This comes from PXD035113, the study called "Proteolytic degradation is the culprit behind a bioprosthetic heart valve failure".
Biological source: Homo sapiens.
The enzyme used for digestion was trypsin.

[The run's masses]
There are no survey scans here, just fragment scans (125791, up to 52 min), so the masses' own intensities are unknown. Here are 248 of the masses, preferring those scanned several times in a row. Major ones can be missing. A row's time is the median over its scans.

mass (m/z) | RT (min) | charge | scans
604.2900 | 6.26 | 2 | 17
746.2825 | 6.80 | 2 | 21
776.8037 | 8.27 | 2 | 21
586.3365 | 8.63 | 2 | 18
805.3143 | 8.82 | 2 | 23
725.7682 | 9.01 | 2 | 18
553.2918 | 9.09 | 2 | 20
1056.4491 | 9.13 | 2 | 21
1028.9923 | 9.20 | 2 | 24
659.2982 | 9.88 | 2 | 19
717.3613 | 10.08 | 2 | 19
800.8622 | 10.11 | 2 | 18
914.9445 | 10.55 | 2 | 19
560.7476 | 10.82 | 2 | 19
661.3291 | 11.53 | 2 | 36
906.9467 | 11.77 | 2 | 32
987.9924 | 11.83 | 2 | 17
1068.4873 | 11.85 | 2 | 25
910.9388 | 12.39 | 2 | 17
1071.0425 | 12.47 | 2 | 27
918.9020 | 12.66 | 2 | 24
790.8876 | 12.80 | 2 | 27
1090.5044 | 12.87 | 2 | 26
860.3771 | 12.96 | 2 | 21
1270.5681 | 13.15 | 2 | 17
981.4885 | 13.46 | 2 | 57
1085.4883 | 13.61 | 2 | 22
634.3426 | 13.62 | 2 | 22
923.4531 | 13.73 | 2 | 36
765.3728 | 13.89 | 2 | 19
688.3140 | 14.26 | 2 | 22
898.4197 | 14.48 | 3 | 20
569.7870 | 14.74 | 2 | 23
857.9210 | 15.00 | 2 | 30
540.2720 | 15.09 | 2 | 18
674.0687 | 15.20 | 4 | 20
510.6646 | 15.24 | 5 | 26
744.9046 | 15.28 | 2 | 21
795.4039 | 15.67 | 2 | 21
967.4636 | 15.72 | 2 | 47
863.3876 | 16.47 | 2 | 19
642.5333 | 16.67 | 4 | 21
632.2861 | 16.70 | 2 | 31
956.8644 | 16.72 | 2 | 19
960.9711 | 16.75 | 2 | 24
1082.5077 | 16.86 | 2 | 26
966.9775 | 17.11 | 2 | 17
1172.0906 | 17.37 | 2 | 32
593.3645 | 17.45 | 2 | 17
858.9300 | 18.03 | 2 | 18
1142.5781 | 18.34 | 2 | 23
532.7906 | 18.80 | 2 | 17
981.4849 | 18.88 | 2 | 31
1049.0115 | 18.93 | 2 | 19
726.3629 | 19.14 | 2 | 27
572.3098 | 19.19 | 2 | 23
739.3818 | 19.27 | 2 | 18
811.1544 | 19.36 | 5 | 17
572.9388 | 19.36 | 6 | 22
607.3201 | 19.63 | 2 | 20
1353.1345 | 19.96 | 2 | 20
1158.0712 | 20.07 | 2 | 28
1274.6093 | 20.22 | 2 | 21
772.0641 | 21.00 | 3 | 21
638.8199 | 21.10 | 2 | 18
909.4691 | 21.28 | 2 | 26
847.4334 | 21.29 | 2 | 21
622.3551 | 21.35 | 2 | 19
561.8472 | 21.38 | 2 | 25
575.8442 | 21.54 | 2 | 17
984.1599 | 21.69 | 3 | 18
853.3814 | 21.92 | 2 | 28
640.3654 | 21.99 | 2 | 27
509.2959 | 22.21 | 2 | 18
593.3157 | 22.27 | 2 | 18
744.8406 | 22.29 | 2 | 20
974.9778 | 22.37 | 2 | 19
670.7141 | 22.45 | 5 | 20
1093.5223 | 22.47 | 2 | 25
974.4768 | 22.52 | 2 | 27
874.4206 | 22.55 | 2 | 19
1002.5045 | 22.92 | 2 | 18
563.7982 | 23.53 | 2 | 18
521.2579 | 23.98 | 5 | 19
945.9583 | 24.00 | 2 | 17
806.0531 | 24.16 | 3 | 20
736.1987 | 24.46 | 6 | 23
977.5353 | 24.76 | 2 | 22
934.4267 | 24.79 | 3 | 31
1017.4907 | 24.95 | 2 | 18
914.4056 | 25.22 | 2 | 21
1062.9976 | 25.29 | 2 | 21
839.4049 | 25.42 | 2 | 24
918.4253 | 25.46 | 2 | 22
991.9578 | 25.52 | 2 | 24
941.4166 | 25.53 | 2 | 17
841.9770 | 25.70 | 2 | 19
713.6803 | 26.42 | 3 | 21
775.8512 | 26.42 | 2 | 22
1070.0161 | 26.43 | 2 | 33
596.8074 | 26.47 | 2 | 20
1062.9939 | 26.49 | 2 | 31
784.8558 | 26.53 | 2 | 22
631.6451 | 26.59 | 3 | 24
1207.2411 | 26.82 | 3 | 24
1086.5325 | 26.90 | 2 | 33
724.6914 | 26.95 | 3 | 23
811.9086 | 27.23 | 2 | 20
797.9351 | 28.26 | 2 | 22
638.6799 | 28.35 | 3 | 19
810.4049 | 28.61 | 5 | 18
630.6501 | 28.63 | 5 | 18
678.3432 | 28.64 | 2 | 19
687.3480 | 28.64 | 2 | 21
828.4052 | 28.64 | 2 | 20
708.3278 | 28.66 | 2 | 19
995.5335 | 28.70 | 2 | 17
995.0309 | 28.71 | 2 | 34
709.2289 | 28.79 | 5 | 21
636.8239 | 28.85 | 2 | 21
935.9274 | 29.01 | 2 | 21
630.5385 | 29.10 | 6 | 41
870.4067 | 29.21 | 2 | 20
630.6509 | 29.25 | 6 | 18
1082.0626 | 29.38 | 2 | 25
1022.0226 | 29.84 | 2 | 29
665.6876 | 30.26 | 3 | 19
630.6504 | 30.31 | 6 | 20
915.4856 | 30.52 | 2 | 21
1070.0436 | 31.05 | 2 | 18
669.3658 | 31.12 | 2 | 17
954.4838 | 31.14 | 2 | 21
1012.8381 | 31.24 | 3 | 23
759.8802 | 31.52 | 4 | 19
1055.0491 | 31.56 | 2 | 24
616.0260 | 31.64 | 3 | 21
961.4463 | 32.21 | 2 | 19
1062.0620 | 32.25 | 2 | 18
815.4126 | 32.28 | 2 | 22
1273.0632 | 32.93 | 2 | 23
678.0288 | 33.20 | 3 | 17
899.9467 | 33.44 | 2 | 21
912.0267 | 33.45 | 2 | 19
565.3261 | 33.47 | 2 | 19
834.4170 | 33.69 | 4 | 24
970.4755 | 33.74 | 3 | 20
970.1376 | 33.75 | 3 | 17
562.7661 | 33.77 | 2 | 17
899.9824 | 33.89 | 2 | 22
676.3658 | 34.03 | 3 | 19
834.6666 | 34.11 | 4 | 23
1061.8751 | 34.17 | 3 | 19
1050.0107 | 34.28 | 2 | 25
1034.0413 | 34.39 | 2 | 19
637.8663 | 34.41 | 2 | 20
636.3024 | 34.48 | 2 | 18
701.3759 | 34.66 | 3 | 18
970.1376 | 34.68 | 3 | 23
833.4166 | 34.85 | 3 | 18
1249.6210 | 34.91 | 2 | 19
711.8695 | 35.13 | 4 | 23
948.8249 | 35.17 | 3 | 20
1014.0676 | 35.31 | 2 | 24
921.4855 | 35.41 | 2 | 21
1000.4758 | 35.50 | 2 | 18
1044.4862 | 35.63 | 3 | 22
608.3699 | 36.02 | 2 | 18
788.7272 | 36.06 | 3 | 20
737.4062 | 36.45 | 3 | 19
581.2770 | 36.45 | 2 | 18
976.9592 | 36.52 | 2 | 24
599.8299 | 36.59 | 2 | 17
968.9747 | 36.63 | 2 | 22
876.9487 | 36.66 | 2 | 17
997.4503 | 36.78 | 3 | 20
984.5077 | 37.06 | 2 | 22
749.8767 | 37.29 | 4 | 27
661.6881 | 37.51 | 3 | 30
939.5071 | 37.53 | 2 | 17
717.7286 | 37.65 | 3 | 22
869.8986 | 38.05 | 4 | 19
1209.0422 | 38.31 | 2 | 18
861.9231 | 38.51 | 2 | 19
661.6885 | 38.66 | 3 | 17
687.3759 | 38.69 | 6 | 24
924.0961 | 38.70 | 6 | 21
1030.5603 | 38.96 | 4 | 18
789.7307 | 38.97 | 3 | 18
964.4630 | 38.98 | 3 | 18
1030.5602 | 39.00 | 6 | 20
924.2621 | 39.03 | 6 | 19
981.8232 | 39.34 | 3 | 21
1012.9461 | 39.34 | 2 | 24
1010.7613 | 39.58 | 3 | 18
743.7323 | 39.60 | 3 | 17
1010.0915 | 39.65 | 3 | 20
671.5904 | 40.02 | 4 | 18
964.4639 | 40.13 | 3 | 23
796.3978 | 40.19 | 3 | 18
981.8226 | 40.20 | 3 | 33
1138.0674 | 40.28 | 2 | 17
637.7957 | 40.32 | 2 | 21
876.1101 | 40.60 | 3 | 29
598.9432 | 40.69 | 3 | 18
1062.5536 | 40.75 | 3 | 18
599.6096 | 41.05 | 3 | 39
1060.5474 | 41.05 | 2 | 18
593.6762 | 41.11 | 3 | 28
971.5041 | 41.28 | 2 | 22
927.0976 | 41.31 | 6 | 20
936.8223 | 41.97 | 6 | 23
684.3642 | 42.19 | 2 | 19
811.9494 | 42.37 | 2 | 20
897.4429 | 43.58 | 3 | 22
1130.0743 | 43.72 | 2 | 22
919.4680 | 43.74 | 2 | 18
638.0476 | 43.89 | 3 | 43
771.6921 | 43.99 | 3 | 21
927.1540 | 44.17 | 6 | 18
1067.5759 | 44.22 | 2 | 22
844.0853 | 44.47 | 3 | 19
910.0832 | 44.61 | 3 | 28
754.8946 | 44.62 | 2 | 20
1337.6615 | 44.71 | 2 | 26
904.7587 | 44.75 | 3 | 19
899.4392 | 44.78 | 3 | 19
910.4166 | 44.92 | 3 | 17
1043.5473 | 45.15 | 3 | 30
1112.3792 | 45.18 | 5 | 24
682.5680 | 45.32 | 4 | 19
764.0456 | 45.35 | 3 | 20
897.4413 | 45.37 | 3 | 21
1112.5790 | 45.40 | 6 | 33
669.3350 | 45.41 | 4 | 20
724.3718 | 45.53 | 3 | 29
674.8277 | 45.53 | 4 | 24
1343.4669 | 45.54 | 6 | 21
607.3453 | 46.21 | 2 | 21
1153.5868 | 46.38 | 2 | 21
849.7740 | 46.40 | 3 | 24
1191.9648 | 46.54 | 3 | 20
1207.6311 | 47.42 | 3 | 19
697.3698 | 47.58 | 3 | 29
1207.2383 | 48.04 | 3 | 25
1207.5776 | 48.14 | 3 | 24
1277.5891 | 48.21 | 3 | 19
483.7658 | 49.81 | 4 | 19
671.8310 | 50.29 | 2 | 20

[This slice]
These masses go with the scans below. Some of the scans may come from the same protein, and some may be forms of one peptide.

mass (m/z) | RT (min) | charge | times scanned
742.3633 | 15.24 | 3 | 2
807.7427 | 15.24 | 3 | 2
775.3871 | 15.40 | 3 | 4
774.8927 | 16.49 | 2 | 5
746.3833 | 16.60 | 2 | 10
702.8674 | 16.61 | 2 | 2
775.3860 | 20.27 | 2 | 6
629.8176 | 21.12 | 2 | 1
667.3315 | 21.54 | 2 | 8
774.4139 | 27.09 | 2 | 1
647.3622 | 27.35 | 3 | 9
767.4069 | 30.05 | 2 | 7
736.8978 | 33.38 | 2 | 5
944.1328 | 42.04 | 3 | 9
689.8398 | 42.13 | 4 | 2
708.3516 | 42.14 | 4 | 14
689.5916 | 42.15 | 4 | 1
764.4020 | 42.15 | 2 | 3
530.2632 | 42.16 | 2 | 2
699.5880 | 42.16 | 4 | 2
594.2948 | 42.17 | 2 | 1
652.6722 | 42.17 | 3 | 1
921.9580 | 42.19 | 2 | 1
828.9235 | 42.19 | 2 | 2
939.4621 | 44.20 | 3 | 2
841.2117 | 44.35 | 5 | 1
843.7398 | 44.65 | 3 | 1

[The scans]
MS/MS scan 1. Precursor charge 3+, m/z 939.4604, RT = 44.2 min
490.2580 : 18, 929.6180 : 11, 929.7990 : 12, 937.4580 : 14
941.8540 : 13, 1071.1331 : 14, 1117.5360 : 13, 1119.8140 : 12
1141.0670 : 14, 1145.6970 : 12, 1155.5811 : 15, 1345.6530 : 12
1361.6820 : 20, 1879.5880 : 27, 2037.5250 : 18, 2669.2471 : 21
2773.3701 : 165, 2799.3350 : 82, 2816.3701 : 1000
Likeliest peptide: SMGGKEDLIWELLNQAQEHFGK(carb)DK, very low; or SMGGKEDLIWELLNQAQEHFGKDK(carb), very low
Source protein: Serotransferrin (TF, P02787), if the peptide is right
Assigned peaks for the leading candidate: y4+ at 490.2580, b10+ at 1117.5360, precursor+ at 2816.3701

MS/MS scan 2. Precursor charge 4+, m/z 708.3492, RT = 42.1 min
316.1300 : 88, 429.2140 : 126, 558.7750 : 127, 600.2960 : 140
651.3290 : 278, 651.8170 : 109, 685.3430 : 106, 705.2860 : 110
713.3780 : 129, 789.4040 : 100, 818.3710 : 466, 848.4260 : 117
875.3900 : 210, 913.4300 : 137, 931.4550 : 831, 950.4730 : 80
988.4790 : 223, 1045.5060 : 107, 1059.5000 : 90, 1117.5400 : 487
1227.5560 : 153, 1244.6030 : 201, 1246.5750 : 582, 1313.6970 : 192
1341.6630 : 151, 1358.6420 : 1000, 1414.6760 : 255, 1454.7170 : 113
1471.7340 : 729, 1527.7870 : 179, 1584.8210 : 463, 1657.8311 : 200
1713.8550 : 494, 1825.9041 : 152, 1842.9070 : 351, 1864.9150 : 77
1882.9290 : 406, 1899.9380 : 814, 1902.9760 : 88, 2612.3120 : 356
Likeliest peptide: SMGGKEDLIWELLNQAQE(cam)HFGKDK, very low; or SMGGKEDLIWELLNQAQEH(cam)FGKDK, very low; or SMGGKEDLIWELLNQAQEHFGK(cam)DK, very low
Source protein: Serotransferrin (TF, P02787), if the peptide is right
Assigned peaks for the leading candidate: internal WE at 316.1300, internal IWE at 429.2140, y9++ at 558.7750, b7+ at 705.2860, y6-H2O+ at 713.3780, b8+ at 818.3710, y14-H2O++ at 848.4260, b9+ at 931.4550, y15++ at 950.4730, y8+ at 1045.5060, b10+ at 1117.5400, y10+ at 1244.6030, b11+ at 1246.5750, b12-H2O+ at 1341.6630, y11+ at 1358.6420, y12+ at 1471.7340, y13+ at 1584.8210, y14+ at 1713.8550, y15+ at 1899.9380, y22+ at 2612.3120

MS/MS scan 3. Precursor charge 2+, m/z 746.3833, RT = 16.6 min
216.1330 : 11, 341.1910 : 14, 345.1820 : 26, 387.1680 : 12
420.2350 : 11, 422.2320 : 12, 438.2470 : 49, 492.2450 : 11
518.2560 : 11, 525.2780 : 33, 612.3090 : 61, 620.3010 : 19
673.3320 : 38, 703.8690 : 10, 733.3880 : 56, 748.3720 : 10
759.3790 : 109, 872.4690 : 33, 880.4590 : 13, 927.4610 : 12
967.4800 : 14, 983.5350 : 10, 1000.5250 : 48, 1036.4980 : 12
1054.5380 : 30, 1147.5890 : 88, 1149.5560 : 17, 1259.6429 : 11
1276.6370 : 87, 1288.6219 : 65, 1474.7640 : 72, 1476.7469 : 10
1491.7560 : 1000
Likeliest peptide: SKEFQLFSSPHGK, very high
Source protein: Serotransferrin (TF, P02787)
Assigned peaks: b2+ at 216.1330, y3+ at 341.1910, b3+ at 345.1820, y4-H2O+ at 420.2350, y4+ at 438.2470, b4+ at 492.2450, y5+ at 525.2780, y6+ at 612.3090, b5+ at 620.3010, b12++ at 673.3320, b6+ at 733.3880, y7+ at 759.3790, y8+ at 872.4690, b7+ at 880.4590, b8+ at 967.4800, y9+ at 1000.5250, b9-H2O+ at 1036.4980, b9+ at 1054.5380, y10+ at 1147.5890, y11+ at 1276.6370, b11+ at 1288.6219, precursor+ at 1491.7560

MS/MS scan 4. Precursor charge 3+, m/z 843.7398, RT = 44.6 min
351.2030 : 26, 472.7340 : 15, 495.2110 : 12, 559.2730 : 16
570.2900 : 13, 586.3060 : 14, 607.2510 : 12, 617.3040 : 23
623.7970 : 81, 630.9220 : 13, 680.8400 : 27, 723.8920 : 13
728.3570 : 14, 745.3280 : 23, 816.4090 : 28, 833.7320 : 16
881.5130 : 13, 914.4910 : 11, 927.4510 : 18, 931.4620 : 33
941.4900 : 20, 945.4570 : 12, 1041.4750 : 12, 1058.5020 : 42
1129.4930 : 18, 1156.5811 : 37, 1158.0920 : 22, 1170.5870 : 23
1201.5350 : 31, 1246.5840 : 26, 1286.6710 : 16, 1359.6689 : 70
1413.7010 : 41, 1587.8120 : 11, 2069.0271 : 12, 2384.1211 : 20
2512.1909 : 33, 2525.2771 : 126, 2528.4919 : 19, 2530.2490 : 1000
Likeliest peptide: unassigned

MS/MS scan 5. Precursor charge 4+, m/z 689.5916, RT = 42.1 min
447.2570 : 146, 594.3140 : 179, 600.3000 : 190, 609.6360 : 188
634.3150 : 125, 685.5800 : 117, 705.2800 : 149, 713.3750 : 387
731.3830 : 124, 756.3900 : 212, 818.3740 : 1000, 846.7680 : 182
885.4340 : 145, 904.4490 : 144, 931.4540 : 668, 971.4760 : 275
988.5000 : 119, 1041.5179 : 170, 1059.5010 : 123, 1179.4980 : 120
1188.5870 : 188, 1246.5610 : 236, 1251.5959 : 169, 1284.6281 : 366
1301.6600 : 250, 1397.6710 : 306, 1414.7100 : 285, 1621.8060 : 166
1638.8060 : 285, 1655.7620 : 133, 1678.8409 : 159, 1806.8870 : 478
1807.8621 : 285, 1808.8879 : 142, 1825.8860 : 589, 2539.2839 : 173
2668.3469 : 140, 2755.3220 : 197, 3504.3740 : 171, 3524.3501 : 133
Likeliest peptide: SMGGKEDLIWE(-h2o)LLNQAQEHFGKDK, very low; or SMGGKEDLIWELLNQAQE(-h2o)HFGKDK, very low
Source protein: Serotransferrin (TF, P02787), if the peptide is right
Assigned peaks for the leading candidate: y4+ at 447.2570, y5+ at 594.3140, b7+ at 705.2800, y6-H2O+ at 713.3750, y6+ at 731.3830, b8+ at 818.3740, y15-NH3++ at 904.4490, b9+ at 931.4540, y8-NH3+ at 971.4760, y8+ at 988.5000, y9-H2O+ at 1041.5179, y9+ at 1059.5010, y12-NH3+ at 1397.6710, y12+ at 1414.7100, y14-NH3+ at 1621.8060, y14+ at 1638.8060, b15-H2O+ at 1678.8409, y15-H2O+ at 1806.8870, y15-NH3+ at 1807.8621, y23+ at 2668.3469

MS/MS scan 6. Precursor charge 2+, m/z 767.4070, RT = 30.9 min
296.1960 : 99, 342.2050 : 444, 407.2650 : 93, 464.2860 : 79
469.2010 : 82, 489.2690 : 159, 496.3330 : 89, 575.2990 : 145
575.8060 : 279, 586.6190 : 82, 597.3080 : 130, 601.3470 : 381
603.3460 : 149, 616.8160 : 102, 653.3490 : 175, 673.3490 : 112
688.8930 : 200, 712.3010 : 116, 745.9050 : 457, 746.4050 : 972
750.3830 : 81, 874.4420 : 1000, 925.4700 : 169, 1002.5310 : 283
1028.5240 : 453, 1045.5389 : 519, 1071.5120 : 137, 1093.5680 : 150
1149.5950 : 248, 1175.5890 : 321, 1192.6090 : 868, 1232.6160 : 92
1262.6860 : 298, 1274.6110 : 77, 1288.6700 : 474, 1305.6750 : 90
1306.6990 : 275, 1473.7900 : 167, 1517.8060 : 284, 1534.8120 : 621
Likeliest peptide: DLLFK(carb)DSAHGFLK, high
Source protein: Serotransferrin (TF, P02787)
Assigned peaks: b3+ at 342.2050, y3+ at 407.2650, y4+ at 464.2860, b4+ at 489.2690, y5+ at 601.3470, y11++ at 653.3490, y8+ at 874.4420, y9-NH3+ at 1028.5240, y9+ at 1045.5389, y10-NH3+ at 1175.5890, y10+ at 1192.6090, b11+ at 1274.6110, y11-NH3+ at 1288.6700

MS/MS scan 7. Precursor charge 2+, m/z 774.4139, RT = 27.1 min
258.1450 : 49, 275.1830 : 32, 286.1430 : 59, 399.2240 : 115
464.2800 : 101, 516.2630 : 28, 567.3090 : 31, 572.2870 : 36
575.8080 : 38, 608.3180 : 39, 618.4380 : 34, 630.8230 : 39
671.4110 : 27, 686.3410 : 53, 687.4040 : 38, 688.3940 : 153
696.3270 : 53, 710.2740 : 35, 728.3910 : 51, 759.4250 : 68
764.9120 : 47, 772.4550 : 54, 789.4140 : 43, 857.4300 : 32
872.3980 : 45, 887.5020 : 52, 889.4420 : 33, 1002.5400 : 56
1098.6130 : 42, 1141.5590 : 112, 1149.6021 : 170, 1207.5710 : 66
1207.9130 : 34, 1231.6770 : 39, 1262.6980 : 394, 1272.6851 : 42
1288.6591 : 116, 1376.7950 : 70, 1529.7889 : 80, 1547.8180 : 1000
Likeliest peptide: (cam)-DLLFKDSAHGFLK, low; or D(cam)LLFKDSAHGFLK, very low
Source protein: Serotransferrin (TF, P02787)
Assigned peaks for the leading candidate: a2+ at 258.1450, b2+ at 286.1430, b3+ at 399.2240, y4+ at 464.2800, y12++ at 688.3940, y7+ at 759.4250, b6+ at 789.4140, y8-NH3+ at 857.4300, y9+ at 1002.5400, b10+ at 1141.5590, y10+ at 1149.6021, y11+ at 1262.6980, precursor+ at 1547.8180

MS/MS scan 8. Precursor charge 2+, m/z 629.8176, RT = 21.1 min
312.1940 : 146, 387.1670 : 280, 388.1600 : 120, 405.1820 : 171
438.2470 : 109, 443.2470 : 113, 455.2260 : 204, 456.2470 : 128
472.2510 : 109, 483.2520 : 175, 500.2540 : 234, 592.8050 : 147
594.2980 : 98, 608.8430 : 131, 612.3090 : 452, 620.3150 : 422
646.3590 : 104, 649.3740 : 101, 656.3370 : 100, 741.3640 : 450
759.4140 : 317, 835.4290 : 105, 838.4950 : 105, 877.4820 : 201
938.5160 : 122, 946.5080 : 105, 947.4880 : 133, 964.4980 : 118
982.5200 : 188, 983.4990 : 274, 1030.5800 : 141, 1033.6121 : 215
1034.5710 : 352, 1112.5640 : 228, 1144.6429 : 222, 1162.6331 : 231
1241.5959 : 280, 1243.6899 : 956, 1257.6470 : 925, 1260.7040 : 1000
Likeliest peptide: EFQLFSS(-h2o)PHGK, very low; or EFQLFS(-h2o)SPHGK, very low
Source protein: Serotransferrin (TF, P02787), if the peptide is right
Assigned peaks for the leading candidate: b3-H2O+ at 387.1670, b3+ at 405.1820, y4+ at 438.2470, y9-NH3++ at 483.2520, b4-H2O+ at 500.2540, y6+ at 594.2980, y7+ at 741.3640, y9-H2O+ at 964.4980, y9+ at 982.5200, y10-NH3+ at 1112.5640

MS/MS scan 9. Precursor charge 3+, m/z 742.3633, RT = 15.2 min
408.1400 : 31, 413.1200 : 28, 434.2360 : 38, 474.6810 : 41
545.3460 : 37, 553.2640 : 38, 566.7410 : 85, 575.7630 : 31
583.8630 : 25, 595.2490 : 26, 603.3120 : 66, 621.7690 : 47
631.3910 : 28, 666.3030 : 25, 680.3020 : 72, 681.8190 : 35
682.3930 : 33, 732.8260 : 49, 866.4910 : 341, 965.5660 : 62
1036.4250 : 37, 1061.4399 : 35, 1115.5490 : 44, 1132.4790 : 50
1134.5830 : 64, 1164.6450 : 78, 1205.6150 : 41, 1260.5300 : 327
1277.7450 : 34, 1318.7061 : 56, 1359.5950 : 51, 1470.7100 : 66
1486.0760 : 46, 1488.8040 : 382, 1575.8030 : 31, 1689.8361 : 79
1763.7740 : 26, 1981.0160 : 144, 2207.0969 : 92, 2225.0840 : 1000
Likeliest peptide: DEYKDC(cam)HLAQVPSHTVVAR, very high
Source protein: Serotransferrin (TF, P02787)
Assigned peaks: b3+ at 408.1400, b7++ at 474.6810, y5+ at 545.3460, b9++ at 566.7410, b10-H2O++ at 621.7690, b11++ at 680.3020, y6+ at 682.3930, y8+ at 866.4910, y9+ at 965.5660, b8+ at 1061.4399, b9+ at 1132.4790, y11+ at 1164.6450, b10+ at 1260.5300, y12+ at 1277.7450, b11+ at 1359.5950, y15+ at 1689.8361, b15-H2O+ at 1763.7740, y17+ at 1981.0160, precursor+ at 2225.0840

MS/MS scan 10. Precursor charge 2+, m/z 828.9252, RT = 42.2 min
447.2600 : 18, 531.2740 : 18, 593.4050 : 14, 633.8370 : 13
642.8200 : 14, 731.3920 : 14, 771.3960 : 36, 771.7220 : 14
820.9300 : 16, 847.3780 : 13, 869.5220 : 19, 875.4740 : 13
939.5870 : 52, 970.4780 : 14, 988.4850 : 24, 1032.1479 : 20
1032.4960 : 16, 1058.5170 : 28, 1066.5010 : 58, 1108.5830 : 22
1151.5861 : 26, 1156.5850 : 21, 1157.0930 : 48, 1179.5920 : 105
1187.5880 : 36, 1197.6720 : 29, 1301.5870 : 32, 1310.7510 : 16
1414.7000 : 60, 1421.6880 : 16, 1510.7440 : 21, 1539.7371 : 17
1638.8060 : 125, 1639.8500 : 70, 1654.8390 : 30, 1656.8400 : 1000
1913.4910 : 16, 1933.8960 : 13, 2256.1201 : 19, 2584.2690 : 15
Likeliest peptide: ELLNQAQEHFGKDK, high
Source protein: Serotransferrin (TF, P02787)
Assigned peaks: y4+ at 447.2600, y6+ at 731.3920, y8-H2O+ at 970.4780, y8+ at 988.4850, y10+ at 1187.5880, y12+ at 1414.7000, b13+ at 1510.7440, precursor+ at 1656.8400

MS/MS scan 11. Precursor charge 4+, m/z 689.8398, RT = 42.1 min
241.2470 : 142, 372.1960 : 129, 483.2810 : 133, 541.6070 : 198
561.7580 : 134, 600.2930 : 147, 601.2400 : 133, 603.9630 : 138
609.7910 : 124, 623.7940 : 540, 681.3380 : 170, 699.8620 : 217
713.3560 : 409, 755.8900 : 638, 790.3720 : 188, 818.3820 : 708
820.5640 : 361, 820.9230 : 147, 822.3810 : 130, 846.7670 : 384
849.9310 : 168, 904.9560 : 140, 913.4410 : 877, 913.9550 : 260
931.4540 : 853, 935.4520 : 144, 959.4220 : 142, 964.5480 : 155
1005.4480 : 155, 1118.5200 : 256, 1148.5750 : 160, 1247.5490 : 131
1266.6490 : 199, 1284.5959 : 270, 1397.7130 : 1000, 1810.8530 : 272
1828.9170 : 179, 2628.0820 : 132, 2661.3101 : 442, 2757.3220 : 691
Likeliest peptide: SMGGKEDLIWELLN(-nh3)QAQEHFGKDK, very low; or SMGGKEDLIWELLNQAQ(-nh3)EHFGKDK, very low; or SMGGKEDLIWELLNQ(-nh3)AQEHFGKDK, very low
Source protein: Serotransferrin (TF, P02787), if the peptide is right
Assigned peaks for the leading candidate: b11++ at 623.7940, y13++ at 755.8900, b8+ at 818.3820, y22+++ at 846.7670, y15++ at 913.4410, b9+ at 931.4540, y19++ at 1148.5750, y11+ at 1284.5959

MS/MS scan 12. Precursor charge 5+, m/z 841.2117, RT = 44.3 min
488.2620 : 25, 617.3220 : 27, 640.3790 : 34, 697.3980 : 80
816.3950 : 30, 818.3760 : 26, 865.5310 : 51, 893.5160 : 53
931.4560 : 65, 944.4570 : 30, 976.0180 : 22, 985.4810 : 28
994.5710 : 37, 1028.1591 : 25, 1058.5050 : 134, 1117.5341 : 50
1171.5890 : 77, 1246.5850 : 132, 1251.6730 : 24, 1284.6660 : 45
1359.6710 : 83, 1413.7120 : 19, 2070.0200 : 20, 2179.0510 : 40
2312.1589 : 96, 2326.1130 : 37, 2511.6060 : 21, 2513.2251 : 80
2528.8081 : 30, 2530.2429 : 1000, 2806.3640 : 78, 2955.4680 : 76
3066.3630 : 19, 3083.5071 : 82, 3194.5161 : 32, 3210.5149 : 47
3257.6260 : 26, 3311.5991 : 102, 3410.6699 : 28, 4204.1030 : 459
Likeliest peptide: DC(cam)HLAQVPSHTVVARSMGGKEDLIWELLNQAQEHFGK via the M+1 peak, low; or DC(cam)HLAQ(deam)VPSHTVVARSMGGKEDLIWELLNQAQEHFGK, very low
Source protein: Serotransferrin (TF, P02787)
Assigned peaks for the leading candidate: y4+ at 488.2620, y7+ at 816.3950, y8+ at 944.4570, y9+ at 1058.5050, y10+ at 1171.5890, b11+ at 1246.5850, y11+ at 1284.6660, y12+ at 1413.7120, y17+ at 2070.0200, y20+ at 2312.1589, y22-NH3+ at 2513.2251, y22+ at 2530.2429, y26+ at 2955.4680, b29+ at 3257.6260

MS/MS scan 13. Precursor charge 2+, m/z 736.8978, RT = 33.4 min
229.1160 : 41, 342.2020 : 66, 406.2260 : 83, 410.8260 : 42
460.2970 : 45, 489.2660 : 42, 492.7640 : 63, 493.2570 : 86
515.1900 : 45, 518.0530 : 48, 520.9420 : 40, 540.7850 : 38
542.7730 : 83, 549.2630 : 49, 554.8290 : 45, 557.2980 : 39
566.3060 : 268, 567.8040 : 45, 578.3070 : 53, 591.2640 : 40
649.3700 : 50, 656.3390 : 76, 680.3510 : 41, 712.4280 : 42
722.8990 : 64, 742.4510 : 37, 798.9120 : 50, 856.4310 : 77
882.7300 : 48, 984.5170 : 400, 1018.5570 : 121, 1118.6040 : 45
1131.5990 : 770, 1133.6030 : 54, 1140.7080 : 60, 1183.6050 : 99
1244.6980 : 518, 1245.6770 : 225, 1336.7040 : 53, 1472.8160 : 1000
Likeliest peptide: DLLFKDS(-h2o)AHGFLK, very low; or DLLFKD(-h2o)SAHGFLK, very low
Source protein: Serotransferrin (TF, P02787), if the peptide is right
Assigned peaks for the leading candidate: b2+ at 229.1160, b3+ at 342.2020, b4+ at 489.2660, y9++ at 492.7640, y10-H2O++ at 557.2980, y10++ at 566.3060, y8+ at 856.4310, y9+ at 984.5170, y10+ at 1131.5990, y11+ at 1244.6980

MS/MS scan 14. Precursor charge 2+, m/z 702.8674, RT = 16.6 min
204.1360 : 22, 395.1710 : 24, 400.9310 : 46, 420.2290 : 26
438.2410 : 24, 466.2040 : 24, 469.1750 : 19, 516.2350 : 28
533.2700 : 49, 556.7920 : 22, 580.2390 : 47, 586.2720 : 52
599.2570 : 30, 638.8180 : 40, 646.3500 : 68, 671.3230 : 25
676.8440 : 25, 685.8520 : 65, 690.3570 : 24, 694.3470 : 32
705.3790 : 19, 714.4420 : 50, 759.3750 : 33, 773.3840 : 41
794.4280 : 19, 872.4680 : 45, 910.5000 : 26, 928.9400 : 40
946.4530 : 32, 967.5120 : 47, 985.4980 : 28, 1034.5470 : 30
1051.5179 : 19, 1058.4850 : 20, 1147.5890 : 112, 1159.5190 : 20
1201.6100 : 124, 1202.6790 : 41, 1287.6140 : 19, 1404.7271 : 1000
Compared with scan 3, this peptide measures about 87.03 Da lighter. The peaks in common include scan 3's y4+, y7+, y8+ and y10+. Shifted by that mass: that scan's b5+ to 533.2700 (b4+ here), b6+ to 646.3500 (b5+ here), b11+ to 1201.6100 (b10+ here).
Likeliest peptide: KEFQLFSSPHGK, very high
Source protein: Serotransferrin (TF, P02787)
Assigned peaks: y2+ at 204.1360, y4+ at 438.2410, b4-NH3+ at 516.2350, b4+ at 533.2700, y11++ at 638.8180, b5+ at 646.3500, precursor-NH3++ at 694.3470, y7+ at 759.3750, y8+ at 872.4680, y10+ at 1147.5890, b10+ at 1201.6100, precursor+ at 1404.7271

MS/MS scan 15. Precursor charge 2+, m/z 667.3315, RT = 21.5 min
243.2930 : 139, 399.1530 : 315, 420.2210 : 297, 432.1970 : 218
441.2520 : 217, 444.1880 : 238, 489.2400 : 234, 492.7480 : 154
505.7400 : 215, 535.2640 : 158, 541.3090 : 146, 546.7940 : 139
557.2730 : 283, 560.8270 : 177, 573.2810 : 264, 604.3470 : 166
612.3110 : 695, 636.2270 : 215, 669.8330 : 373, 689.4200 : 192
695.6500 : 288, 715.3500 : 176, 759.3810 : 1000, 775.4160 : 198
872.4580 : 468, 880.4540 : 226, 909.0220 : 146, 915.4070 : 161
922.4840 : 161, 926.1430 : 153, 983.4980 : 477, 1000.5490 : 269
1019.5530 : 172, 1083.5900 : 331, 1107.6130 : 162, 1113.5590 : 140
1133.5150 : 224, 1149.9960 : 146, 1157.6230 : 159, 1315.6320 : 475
Likeliest peptide: E(cam)FQLFSSPHGK, very low
Source protein: Serotransferrin (TF, P02787), if the peptide is right
Assigned peaks: b3-H2O+ at 444.1880, b4-H2O+ at 557.2730, y6+ at 612.3110, y7+ at 759.3810, y8+ at 872.4580, y9-NH3+ at 983.4980

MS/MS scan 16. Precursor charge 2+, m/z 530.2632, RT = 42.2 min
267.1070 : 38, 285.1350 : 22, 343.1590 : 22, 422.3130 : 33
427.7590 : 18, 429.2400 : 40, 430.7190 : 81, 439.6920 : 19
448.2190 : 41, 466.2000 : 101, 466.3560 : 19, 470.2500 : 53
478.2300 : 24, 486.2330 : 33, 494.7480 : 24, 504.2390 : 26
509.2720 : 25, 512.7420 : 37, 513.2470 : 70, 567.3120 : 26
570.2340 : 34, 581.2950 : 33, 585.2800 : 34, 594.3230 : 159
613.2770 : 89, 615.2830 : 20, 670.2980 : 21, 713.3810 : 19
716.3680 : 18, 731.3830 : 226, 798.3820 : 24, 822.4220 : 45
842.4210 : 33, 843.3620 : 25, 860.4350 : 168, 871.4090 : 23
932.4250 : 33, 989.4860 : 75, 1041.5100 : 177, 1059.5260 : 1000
Likeliest peptide: AQEHFGKDK, very high
Source protein: Serotransferrin (TF, P02787)
Assigned peaks: y4-H2O+ at 429.2400, y7++ at 430.7190, internal FGKD at 448.2190, b4+ at 466.2000, internal HFGK at 470.2500, y8-NH3++ at 486.2330, y8++ at 494.7480, a5+ at 585.2800, y5+ at 594.3230, b5+ at 613.2770, b6+ at 670.2980, y6-H2O+ at 713.3810, y6+ at 731.3830, b7+ at 798.3820, y7-H2O+ at 842.4210, y7+ at 860.4350, precursor+ at 1059.5260

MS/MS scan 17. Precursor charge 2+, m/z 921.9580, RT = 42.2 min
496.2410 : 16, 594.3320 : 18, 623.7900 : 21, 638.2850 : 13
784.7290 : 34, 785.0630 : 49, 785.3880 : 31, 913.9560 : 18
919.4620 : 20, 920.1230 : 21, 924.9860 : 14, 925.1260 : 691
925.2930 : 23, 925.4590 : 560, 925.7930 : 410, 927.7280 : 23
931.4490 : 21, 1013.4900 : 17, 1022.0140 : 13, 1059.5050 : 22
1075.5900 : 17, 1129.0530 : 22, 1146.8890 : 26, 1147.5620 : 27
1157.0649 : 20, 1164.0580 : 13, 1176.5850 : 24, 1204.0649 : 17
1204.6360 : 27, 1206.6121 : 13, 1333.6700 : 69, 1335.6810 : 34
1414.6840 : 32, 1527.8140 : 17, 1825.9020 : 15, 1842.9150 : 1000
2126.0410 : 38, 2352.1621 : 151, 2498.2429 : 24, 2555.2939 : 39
Likeliest peptide: WELLNQAQEHFGKDK, moderate
Source protein: Serotransferrin (TF, P02787), if the peptide is right
Assigned peaks: y5+ at 594.3320, y9+ at 1059.5050, y12+ at 1414.6840, y13+ at 1527.8140, precursor+ at 1842.9150

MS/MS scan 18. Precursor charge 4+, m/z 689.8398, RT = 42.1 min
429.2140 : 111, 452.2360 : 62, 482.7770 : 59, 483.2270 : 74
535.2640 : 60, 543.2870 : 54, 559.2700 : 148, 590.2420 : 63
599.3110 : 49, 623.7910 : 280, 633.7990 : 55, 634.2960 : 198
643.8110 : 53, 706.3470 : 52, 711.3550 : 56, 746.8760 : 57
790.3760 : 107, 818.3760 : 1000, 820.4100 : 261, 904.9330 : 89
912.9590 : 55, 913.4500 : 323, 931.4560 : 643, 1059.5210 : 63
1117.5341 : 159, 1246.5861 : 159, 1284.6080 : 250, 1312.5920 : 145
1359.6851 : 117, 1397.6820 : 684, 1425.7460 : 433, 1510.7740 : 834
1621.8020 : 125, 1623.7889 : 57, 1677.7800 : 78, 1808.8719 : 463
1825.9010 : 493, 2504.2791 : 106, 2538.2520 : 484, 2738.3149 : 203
Likeliest peptide: SMGGKEDLIWELLN(-nh3)QAQEHFGKDK, very low; or SMGGKEDLIWELLNQ(-nh3)AQEHFGKDK, very low
Source protein: Serotransferrin (TF, P02787), if the peptide is right
Assigned peaks for the leading candidate: internal IWE at 429.2140, b10++ at 559.2700, b11++ at 623.7910, y11-H2O++ at 633.7990, y11-NH3++ at 634.2960, y13-H2O++ at 746.8760, a8+ at 790.3760, b8+ at 818.3760, y14++ at 820.4100, y15-NH3++ at 904.9330, y15++ at 913.4500, b9+ at 931.4560, y9+ at 1059.5210, b10+ at 1117.5341, b11+ at 1246.5861, y11+ at 1284.6080, b12+ at 1359.6851, y12+ at 1397.6820, y13+ at 1510.7740, y14-H2O+ at 1621.8020, y15-NH3+ at 1808.8719, y15+ at 1825.9010, y22+ at 2538.2520

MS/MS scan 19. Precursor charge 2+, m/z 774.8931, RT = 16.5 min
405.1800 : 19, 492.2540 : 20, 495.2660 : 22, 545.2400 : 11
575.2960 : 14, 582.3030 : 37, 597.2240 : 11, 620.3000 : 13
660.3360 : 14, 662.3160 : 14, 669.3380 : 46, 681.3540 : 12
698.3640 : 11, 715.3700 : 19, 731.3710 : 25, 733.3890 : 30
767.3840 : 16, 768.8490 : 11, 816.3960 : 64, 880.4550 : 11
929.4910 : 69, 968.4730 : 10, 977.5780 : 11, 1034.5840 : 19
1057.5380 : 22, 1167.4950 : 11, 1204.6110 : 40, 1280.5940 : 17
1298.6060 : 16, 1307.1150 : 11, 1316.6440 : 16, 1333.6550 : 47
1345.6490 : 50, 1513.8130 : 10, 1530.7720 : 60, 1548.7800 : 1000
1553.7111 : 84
Relative to scan 3, this peptide measures about 57.02 Da heavier. Shared peaks include scan 3's b4+, b5+, b6+ and b7+. Moved by the same mass: that scan's b11+ to 1345.6490, y4+ to 495.2660, y5+ to 582.3030, y6+ to 669.3380, y7+ to 816.3960.
Likeliest peptide: SKEFQLFSSPH(cam)GK, moderate
Source protein: Serotransferrin (TF, P02787), if the peptide is right
Assigned peaks: internal EFQ at 405.1800, b4+ at 492.2540, y4+ at 495.2660, y5+ at 582.3030, b5+ at 620.3000, y6+ at 669.3380, b6-H2O+ at 715.3700, y12++ at 731.3710, b6+ at 733.3890, y7+ at 816.3960, b7+ at 880.4550, y8+ at 929.4910, y9+ at 1057.5380, y10+ at 1204.6110, y11-NH3+ at 1316.6440, y11+ at 1333.6550, b11+ at 1345.6490, precursor+ at 1548.7800

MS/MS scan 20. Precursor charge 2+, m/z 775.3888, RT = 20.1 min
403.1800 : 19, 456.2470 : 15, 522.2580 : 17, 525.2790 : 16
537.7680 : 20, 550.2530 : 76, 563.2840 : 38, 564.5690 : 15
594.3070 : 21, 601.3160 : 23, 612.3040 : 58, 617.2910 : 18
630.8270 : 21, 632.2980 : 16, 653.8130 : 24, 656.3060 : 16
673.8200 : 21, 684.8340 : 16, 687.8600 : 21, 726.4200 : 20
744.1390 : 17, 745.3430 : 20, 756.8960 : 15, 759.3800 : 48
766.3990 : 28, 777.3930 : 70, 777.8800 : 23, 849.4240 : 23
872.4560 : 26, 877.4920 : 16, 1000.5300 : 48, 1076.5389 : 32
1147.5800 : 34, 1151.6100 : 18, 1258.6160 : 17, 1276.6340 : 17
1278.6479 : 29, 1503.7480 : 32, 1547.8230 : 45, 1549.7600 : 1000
Against scan 3, this peptide measures about 58.01 Da heavier. The peaks in common include scan 3's y5+, y6+, y7+, y8+, y9+, y10+ and y11+. Moved by the same mass: scan 3's b4+ to 550.2530.
Likeliest peptide: SK(cm)EFQLFSSPHGK, moderate
Source protein: Serotransferrin (TF, P02787), if the peptide is right
Assigned peaks: b3+ at 403.1800, a4+ at 522.2580, y5+ at 525.2790, b4+ at 550.2530, y6-H2O+ at 594.3070, y6+ at 612.3040, b11++ at 673.8200, y7+ at 759.3800, y8+ at 872.4560, y9+ at 1000.5300, y10+ at 1147.5800, y11-H2O+ at 1258.6160, y11+ at 1276.6340, precursor+ at 1549.7600

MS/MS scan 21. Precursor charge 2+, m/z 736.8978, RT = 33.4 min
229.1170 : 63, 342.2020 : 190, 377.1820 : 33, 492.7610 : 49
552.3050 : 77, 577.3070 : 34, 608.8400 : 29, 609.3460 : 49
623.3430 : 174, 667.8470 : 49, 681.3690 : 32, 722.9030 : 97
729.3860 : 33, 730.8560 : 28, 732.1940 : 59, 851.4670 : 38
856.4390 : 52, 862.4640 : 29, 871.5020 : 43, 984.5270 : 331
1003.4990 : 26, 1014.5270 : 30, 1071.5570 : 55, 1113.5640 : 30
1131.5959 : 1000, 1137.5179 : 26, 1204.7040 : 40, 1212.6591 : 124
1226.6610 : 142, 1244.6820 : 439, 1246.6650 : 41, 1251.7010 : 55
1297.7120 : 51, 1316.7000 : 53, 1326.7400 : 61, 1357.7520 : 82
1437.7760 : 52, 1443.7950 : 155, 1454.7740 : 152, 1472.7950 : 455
Likeliest peptide: DLLFKDS(-h2o)AHGFLK, very low; or DLLFKD(-h2o)SAHGFLK, very low
Source protein: Serotransferrin (TF, P02787), if the peptide is right
Assigned peaks for the leading candidate: b2+ at 229.1170, b3+ at 342.2020, y9++ at 492.7610, y8+ at 856.4390, y9+ at 984.5270, y10-H2O+ at 1113.5640, y10+ at 1131.5959, y11-H2O+ at 1226.6610, y11+ at 1244.6820, y12+ at 1357.7520, precursor+ at 1472.7950

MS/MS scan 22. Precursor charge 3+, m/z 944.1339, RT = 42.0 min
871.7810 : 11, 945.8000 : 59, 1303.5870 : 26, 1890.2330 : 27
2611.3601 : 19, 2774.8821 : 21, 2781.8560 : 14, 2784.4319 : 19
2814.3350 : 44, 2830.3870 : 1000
Likeliest peptide: none found

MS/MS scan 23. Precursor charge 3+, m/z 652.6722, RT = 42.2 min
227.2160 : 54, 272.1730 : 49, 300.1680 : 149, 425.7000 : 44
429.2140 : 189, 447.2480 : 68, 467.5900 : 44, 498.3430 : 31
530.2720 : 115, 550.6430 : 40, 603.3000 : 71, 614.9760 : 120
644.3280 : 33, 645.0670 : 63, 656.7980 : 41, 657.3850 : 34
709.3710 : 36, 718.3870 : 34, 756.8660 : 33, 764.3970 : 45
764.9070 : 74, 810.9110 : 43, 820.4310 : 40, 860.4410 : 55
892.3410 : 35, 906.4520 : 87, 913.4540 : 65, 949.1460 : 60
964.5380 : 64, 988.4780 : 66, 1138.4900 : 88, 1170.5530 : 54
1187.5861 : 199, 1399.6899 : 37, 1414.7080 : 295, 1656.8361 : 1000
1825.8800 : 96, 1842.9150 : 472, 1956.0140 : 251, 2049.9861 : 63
Compared with scan 10, the neutral mass is about 299.16 Da heavier. The peaks in common include scan 10's y8+, y10+ and y12+.
Likeliest peptide: IWELLNQAQEHFGKDK, very high
Source protein: Serotransferrin (TF, P02787)
Assigned peaks: a2+ at 272.1730, b2+ at 300.1680, b3+ at 429.2140, y4+ at 447.2480, y9++ at 530.2720, y15+++ at 614.9760, y13++ at 764.3970, y7+ at 860.4410, y15-NH3++ at 913.4540, y8+ at 988.4780, y10-NH3+ at 1170.5530, y10+ at 1187.5861, y12+ at 1414.7080, y14+ at 1656.8361, y15-NH3+ at 1825.8800, y15+ at 1842.9150

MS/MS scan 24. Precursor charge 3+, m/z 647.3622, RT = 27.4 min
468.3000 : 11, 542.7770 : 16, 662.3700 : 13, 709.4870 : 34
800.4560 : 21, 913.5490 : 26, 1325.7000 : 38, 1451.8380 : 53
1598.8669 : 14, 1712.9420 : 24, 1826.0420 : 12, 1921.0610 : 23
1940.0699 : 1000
Likeliest peptide: DLLFKDSAHGFLKVPPR, high
Source protein: Serotransferrin (TF, P02787)
Assigned peaks: y4+ at 468.3000, b10++ at 542.7770, y12++ at 662.3700, y6+ at 709.4870, y8+ at 913.5490, y13+ at 1451.8380, y14+ at 1598.8669

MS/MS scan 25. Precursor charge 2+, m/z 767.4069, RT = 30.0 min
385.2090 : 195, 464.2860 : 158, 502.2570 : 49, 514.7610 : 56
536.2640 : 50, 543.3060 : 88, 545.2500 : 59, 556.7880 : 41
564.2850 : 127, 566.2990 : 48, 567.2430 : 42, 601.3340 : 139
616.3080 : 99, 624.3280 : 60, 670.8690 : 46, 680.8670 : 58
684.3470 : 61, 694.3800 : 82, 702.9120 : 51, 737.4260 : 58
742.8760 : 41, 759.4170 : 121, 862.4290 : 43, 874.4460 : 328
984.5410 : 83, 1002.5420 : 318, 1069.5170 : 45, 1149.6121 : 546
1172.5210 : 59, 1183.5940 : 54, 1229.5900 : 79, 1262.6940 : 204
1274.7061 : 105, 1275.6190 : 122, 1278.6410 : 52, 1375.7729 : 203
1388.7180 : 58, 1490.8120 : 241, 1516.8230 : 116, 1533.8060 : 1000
Likeliest peptide: (carb)-DLLFKDSAHGFLK, high
Source protein: Serotransferrin (TF, P02787)
Assigned peaks: b3+ at 385.2090, y4+ at 464.2860, b10++ at 564.2850, y10-H2O++ at 566.2990, y7+ at 759.4170, b7+ at 862.4290, y8+ at 874.4460, y9-H2O+ at 984.5410, y9+ at 1002.5420, y10+ at 1149.6121, y11+ at 1262.6940, y12+ at 1375.7729, precursor+ at 1533.8060

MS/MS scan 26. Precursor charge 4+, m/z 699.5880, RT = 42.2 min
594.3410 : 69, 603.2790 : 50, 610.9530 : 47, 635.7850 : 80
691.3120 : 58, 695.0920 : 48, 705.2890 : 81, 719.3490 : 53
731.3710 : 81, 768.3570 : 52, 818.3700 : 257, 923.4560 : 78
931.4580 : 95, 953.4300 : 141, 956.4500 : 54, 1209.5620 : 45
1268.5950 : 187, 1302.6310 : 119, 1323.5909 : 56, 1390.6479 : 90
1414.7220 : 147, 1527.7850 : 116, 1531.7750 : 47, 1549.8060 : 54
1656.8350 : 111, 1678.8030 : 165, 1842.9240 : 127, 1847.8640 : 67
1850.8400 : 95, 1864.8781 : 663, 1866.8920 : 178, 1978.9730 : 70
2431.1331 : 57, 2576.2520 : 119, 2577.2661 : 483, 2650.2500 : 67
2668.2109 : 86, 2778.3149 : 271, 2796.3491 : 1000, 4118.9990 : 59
Likeliest peptide: SMGGKEDLIWELLNQAQEHFGKDK and a sodium ion in place of a proton (+21.982 Da), position not fixed by the fragments, low
Source protein: Serotransferrin (TF, P02787), if the peptide is right
Assigned peaks: b12++ at 691.3120, precursor-H2O++++ at 695.0920, b7+ at 705.2890, y6+ at 731.3710, b8+ at 818.3700, b9+ at 931.4580, y12+ at 1414.7220, y13+ at 1527.7850, y14+ at 1678.8030, y15-NH3+ at 1847.8640, y15+ at 1864.8781, y22+ at 2577.2661

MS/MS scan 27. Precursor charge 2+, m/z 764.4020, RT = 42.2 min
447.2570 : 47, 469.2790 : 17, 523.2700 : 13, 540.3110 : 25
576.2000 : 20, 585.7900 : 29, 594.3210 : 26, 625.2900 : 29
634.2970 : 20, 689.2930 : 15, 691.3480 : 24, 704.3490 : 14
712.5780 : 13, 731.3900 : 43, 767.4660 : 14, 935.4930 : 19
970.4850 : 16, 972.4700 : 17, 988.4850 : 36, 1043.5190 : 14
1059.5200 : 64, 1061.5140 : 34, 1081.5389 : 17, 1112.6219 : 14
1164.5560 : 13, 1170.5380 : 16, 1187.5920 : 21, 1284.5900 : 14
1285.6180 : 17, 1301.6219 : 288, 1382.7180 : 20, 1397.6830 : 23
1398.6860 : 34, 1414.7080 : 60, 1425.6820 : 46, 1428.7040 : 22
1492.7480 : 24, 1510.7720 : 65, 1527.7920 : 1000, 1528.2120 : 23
Against scan 10, the neutral mass is about 129.05 Da lighter. Recurring here: scan 10's y4+, y6+, y8+, y10+ and y12+.
Likeliest peptide: LLNQAQEHFGKDK, very high
Source protein: Serotransferrin (TF, P02787)
Assigned peaks: y4+ at 447.2570, b4+ at 469.2790, b5+ at 540.3110, y10-NH3++ at 585.7900, y5+ at 594.3210, b12++ at 691.3480, y6+ at 731.3900, y8-H2O+ at 970.4850, y8+ at 988.4850, y9+ at 1059.5200, b9+ at 1081.5389, y10-NH3+ at 1170.5380, y10+ at 1187.5920, y11-NH3+ at 1284.5900, y11+ at 1301.6219, y12-NH3+ at 1397.6830, y12-NH3+ 13C at 1398.6860, y12+ at 1414.7080, precursor+ at 1527.7920

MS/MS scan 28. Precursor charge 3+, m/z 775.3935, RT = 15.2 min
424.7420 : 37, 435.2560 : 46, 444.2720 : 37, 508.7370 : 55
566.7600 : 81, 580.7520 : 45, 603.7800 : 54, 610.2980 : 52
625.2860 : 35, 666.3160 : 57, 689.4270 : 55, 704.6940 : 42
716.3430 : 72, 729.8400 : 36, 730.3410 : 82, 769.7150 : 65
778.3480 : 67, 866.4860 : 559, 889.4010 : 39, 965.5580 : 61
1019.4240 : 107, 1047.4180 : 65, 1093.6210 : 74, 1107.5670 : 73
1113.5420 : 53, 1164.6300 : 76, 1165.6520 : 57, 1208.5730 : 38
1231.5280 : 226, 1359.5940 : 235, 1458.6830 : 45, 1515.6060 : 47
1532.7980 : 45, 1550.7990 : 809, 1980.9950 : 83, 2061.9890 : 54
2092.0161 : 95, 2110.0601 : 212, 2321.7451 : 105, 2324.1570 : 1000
Compared with scan 9, this peptide measures about 99.09 Da heavier. Recurring here: that scan's y8+, y9+, y11+ and y17+. Moved by the same mass, divided by the ion's charge: scan 9's b10+ to 1359.5940 (b11+ here), b11+ to 1458.6830 (b12+ here), b11++ to 729.8400 (b12++ here).
Likeliest peptide: VDEYKDC(cam)HLAQVPSHTVVAR, high
Source protein: Serotransferrin (TF, P02787)
Assigned peaks: y8-H2O++ at 424.7420, b9++ at 580.7520, b12++ at 729.8400, precursor-NH3+++ at 769.7150, y8+ at 866.4860, y9+ at 965.5580, a8+ at 1019.4240, b8+ at 1047.4180, y10+ at 1093.6210, y11+ at 1164.6300, b10+ at 1231.5280, b11+ at 1359.5940, b12+ at 1458.6830, y17+ at 1980.9950, b18-NH3+ at 2061.9890, y18-H2O+ at 2092.0161, y18+ at 2110.0601, precursor+ at 2324.1570

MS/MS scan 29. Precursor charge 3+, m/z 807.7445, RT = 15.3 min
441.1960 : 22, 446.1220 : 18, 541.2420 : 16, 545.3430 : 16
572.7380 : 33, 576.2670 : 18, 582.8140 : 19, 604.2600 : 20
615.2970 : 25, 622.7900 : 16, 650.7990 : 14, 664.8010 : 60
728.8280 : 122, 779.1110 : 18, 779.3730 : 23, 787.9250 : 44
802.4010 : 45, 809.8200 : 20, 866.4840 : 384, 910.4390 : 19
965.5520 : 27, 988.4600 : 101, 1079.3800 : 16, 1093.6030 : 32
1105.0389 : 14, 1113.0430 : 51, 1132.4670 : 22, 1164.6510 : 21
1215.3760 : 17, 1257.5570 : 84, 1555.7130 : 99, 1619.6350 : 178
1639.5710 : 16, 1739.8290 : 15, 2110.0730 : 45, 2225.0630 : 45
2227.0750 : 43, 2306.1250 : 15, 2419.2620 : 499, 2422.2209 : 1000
Against scan 28, this peptide measures about 97.05 Da heavier. Recurring here: that scan's y8+, y9+, y10+, y11+ and y18+. Moved by the same mass: scan 28's b12+ to 1555.7130 (b13+ here).
Likeliest peptide: PVDEYKDC(cam)HLAQVPSHTVVAR, high
Source protein: Serotransferrin (TF, P02787)
Assigned peaks: b4+ at 441.1960, y5+ at 545.3430, b9++ at 572.7380, a5+ at 576.2670, b5+ at 604.2600, b11++ at 664.8010, b12++ at 728.8280, y14++ at 787.9250, y8+ at 866.4840, y9+ at 965.5520, y10+ at 1093.6030, y19++ at 1113.0430, y11+ at 1164.6510, b10+ at 1257.5570, b13+ at 1555.7130, b15+ at 1739.8290, y18+ at 2110.0730, y19+ at 2225.0630, y20-H2O+ at 2306.1250

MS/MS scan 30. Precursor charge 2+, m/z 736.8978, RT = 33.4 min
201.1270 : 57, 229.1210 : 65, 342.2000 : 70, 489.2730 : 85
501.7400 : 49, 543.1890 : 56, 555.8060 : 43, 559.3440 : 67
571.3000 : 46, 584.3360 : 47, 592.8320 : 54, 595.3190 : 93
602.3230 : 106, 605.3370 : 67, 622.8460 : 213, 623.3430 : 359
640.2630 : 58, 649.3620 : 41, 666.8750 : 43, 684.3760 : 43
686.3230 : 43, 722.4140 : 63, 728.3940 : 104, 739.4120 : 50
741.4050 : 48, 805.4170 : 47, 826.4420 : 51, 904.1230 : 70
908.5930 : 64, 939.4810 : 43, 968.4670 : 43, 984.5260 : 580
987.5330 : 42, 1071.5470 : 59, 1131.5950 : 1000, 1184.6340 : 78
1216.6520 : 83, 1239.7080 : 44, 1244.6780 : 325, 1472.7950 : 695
Likeliest peptide: DLLFKDS(-h2o)AHGFLK, very low; or DLLFKD(-h2o)SAHGFLK, very low
Source protein: Serotransferrin (TF, P02787), if the peptide is right
Assigned peaks for the leading candidate: a2+ at 201.1270, b2+ at 229.1210, b3+ at 342.2000, b4+ at 489.2730, y11++ at 622.8460, precursor-NH3++ at 728.3940, y7+ at 741.4050, y9+ at 984.5260, y10+ at 1131.5950, y11+ at 1244.6780, precursor+ at 1472.7950

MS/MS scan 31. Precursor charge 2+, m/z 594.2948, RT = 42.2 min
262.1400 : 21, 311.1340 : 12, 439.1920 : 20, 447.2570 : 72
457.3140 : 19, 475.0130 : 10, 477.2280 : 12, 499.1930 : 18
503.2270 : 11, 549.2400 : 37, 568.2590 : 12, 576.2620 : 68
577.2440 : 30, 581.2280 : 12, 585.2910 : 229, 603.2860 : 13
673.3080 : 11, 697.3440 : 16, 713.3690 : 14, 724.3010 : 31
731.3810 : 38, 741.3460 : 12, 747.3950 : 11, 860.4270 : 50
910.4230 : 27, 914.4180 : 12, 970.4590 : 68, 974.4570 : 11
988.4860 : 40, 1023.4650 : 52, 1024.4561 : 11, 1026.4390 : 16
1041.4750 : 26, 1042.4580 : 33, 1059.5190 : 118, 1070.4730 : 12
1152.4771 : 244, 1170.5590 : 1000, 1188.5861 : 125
Relative to scan 27, this peptide measures about 340.21 Da lighter. The peaks in common include that scan's y4+, y6+, y8+ and y9+.
Likeliest peptide: QAQEHFGKDK, very high
Source protein: Serotransferrin (TF, P02787)
Assigned peaks: y2+ at 262.1400, b3-NH3+ at 311.1340, b4-H2O+ at 439.1920, y4+ at 447.2570, precursor-H2O++ at 585.2910, y6-H2O+ at 713.3690, b6-NH3+ at 724.3010, y6+ at 731.3810, y7+ at 860.4270, y8+ at 988.4860, b9-H2O+ at 1023.4650, b9-NH3+ at 1024.4561, b9+ at 1041.4750, y9+ at 1059.5190

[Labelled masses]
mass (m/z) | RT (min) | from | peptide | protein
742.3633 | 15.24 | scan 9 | DEYKDC(cam)HLAQVPSHTVVAR | TF
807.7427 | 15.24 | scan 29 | PVDEYKDC(cam)HLAQVPSHTVVAR | TF
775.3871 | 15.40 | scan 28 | VDEYKDC(cam)HLAQVPSHTVVAR | TF
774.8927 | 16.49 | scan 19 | SKEFQLFSSPH(cam)GK (uncertain) | TF, if the peptide is right
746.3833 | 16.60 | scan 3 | SKEFQLFSSPHGK | TF
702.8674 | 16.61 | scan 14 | KEFQLFSSPHGK | TF
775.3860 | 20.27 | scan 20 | SK(cm)EFQLFSSPHGK (uncertain) | TF, if the peptide is right
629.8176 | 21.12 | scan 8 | EFQLFSS(-h2o)PHGK (only a guess) | TF, if the peptide is right
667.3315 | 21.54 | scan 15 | E(cam)FQLFSSPHGK (only a guess) | TF, if the peptide is right
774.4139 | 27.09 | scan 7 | (cam)-DLLFKDSAHGFLK (site uncertain) | TF
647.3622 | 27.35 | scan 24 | DLLFKDSAHGFLKVPPR | TF
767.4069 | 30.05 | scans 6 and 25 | DLLFK(carb)DSAHGFLK | TF
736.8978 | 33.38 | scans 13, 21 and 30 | DLLFKDS(-h2o)AHGFLK (only a guess) | TF, if the peptide is right
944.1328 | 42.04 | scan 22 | not assigned | -
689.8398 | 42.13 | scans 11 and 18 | SMGGKEDLIWELLN(-nh3)QAQEHFGKDK (only a guess) | TF, if the peptide is right
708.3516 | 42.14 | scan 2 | SMGGKEDLIWELLNQAQE(cam)HFGKDK (only a guess) | TF, if the peptide is right
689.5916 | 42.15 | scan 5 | SMGGKEDLIWE(-h2o)LLNQAQEHFGKDK (only a guess) | TF, if the peptide is right
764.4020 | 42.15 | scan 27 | LLNQAQEHFGKDK | TF
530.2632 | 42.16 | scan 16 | AQEHFGKDK | TF
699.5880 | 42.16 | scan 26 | SMGGKEDLIWELLNQAQEHFGKDK and a sodium ion in place of a proton (+21.982 Da), position not fixed by the fragments (only a guess) | TF, if the peptide is right
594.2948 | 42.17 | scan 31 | QAQEHFGKDK | TF
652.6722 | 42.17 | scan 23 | IWELLNQAQEHFGKDK | TF
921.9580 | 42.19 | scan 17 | WELLNQAQEHFGKDK (uncertain) | TF, if the peptide is right
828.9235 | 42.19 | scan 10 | ELLNQAQEHFGKDK | TF
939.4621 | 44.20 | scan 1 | SMGGKEDLIWELLNQAQEHFGK(carb)DK (only a guess) | TF, if the peptide is right
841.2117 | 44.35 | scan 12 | DC(cam)HLAQVPSHTVVARSMGGKEDLIWELLNQAQEHFGK via the M+1 peak (uncertain) | TF
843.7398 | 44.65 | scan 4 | not assigned | -

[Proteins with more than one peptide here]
- Scans 3, 6, 7, 9, 10, 12, 14, 16, 23, 24, 25, 27, 28, 29 and 31: 13 peptides of Serotransferrin (TF, P02787). These scans cover residues 253-327 of its 698 residues. Scans 1, 2, 5, 8, 11, 13, 15, 17, 18, 19, 20, 21, 26 and 30 may belong here too.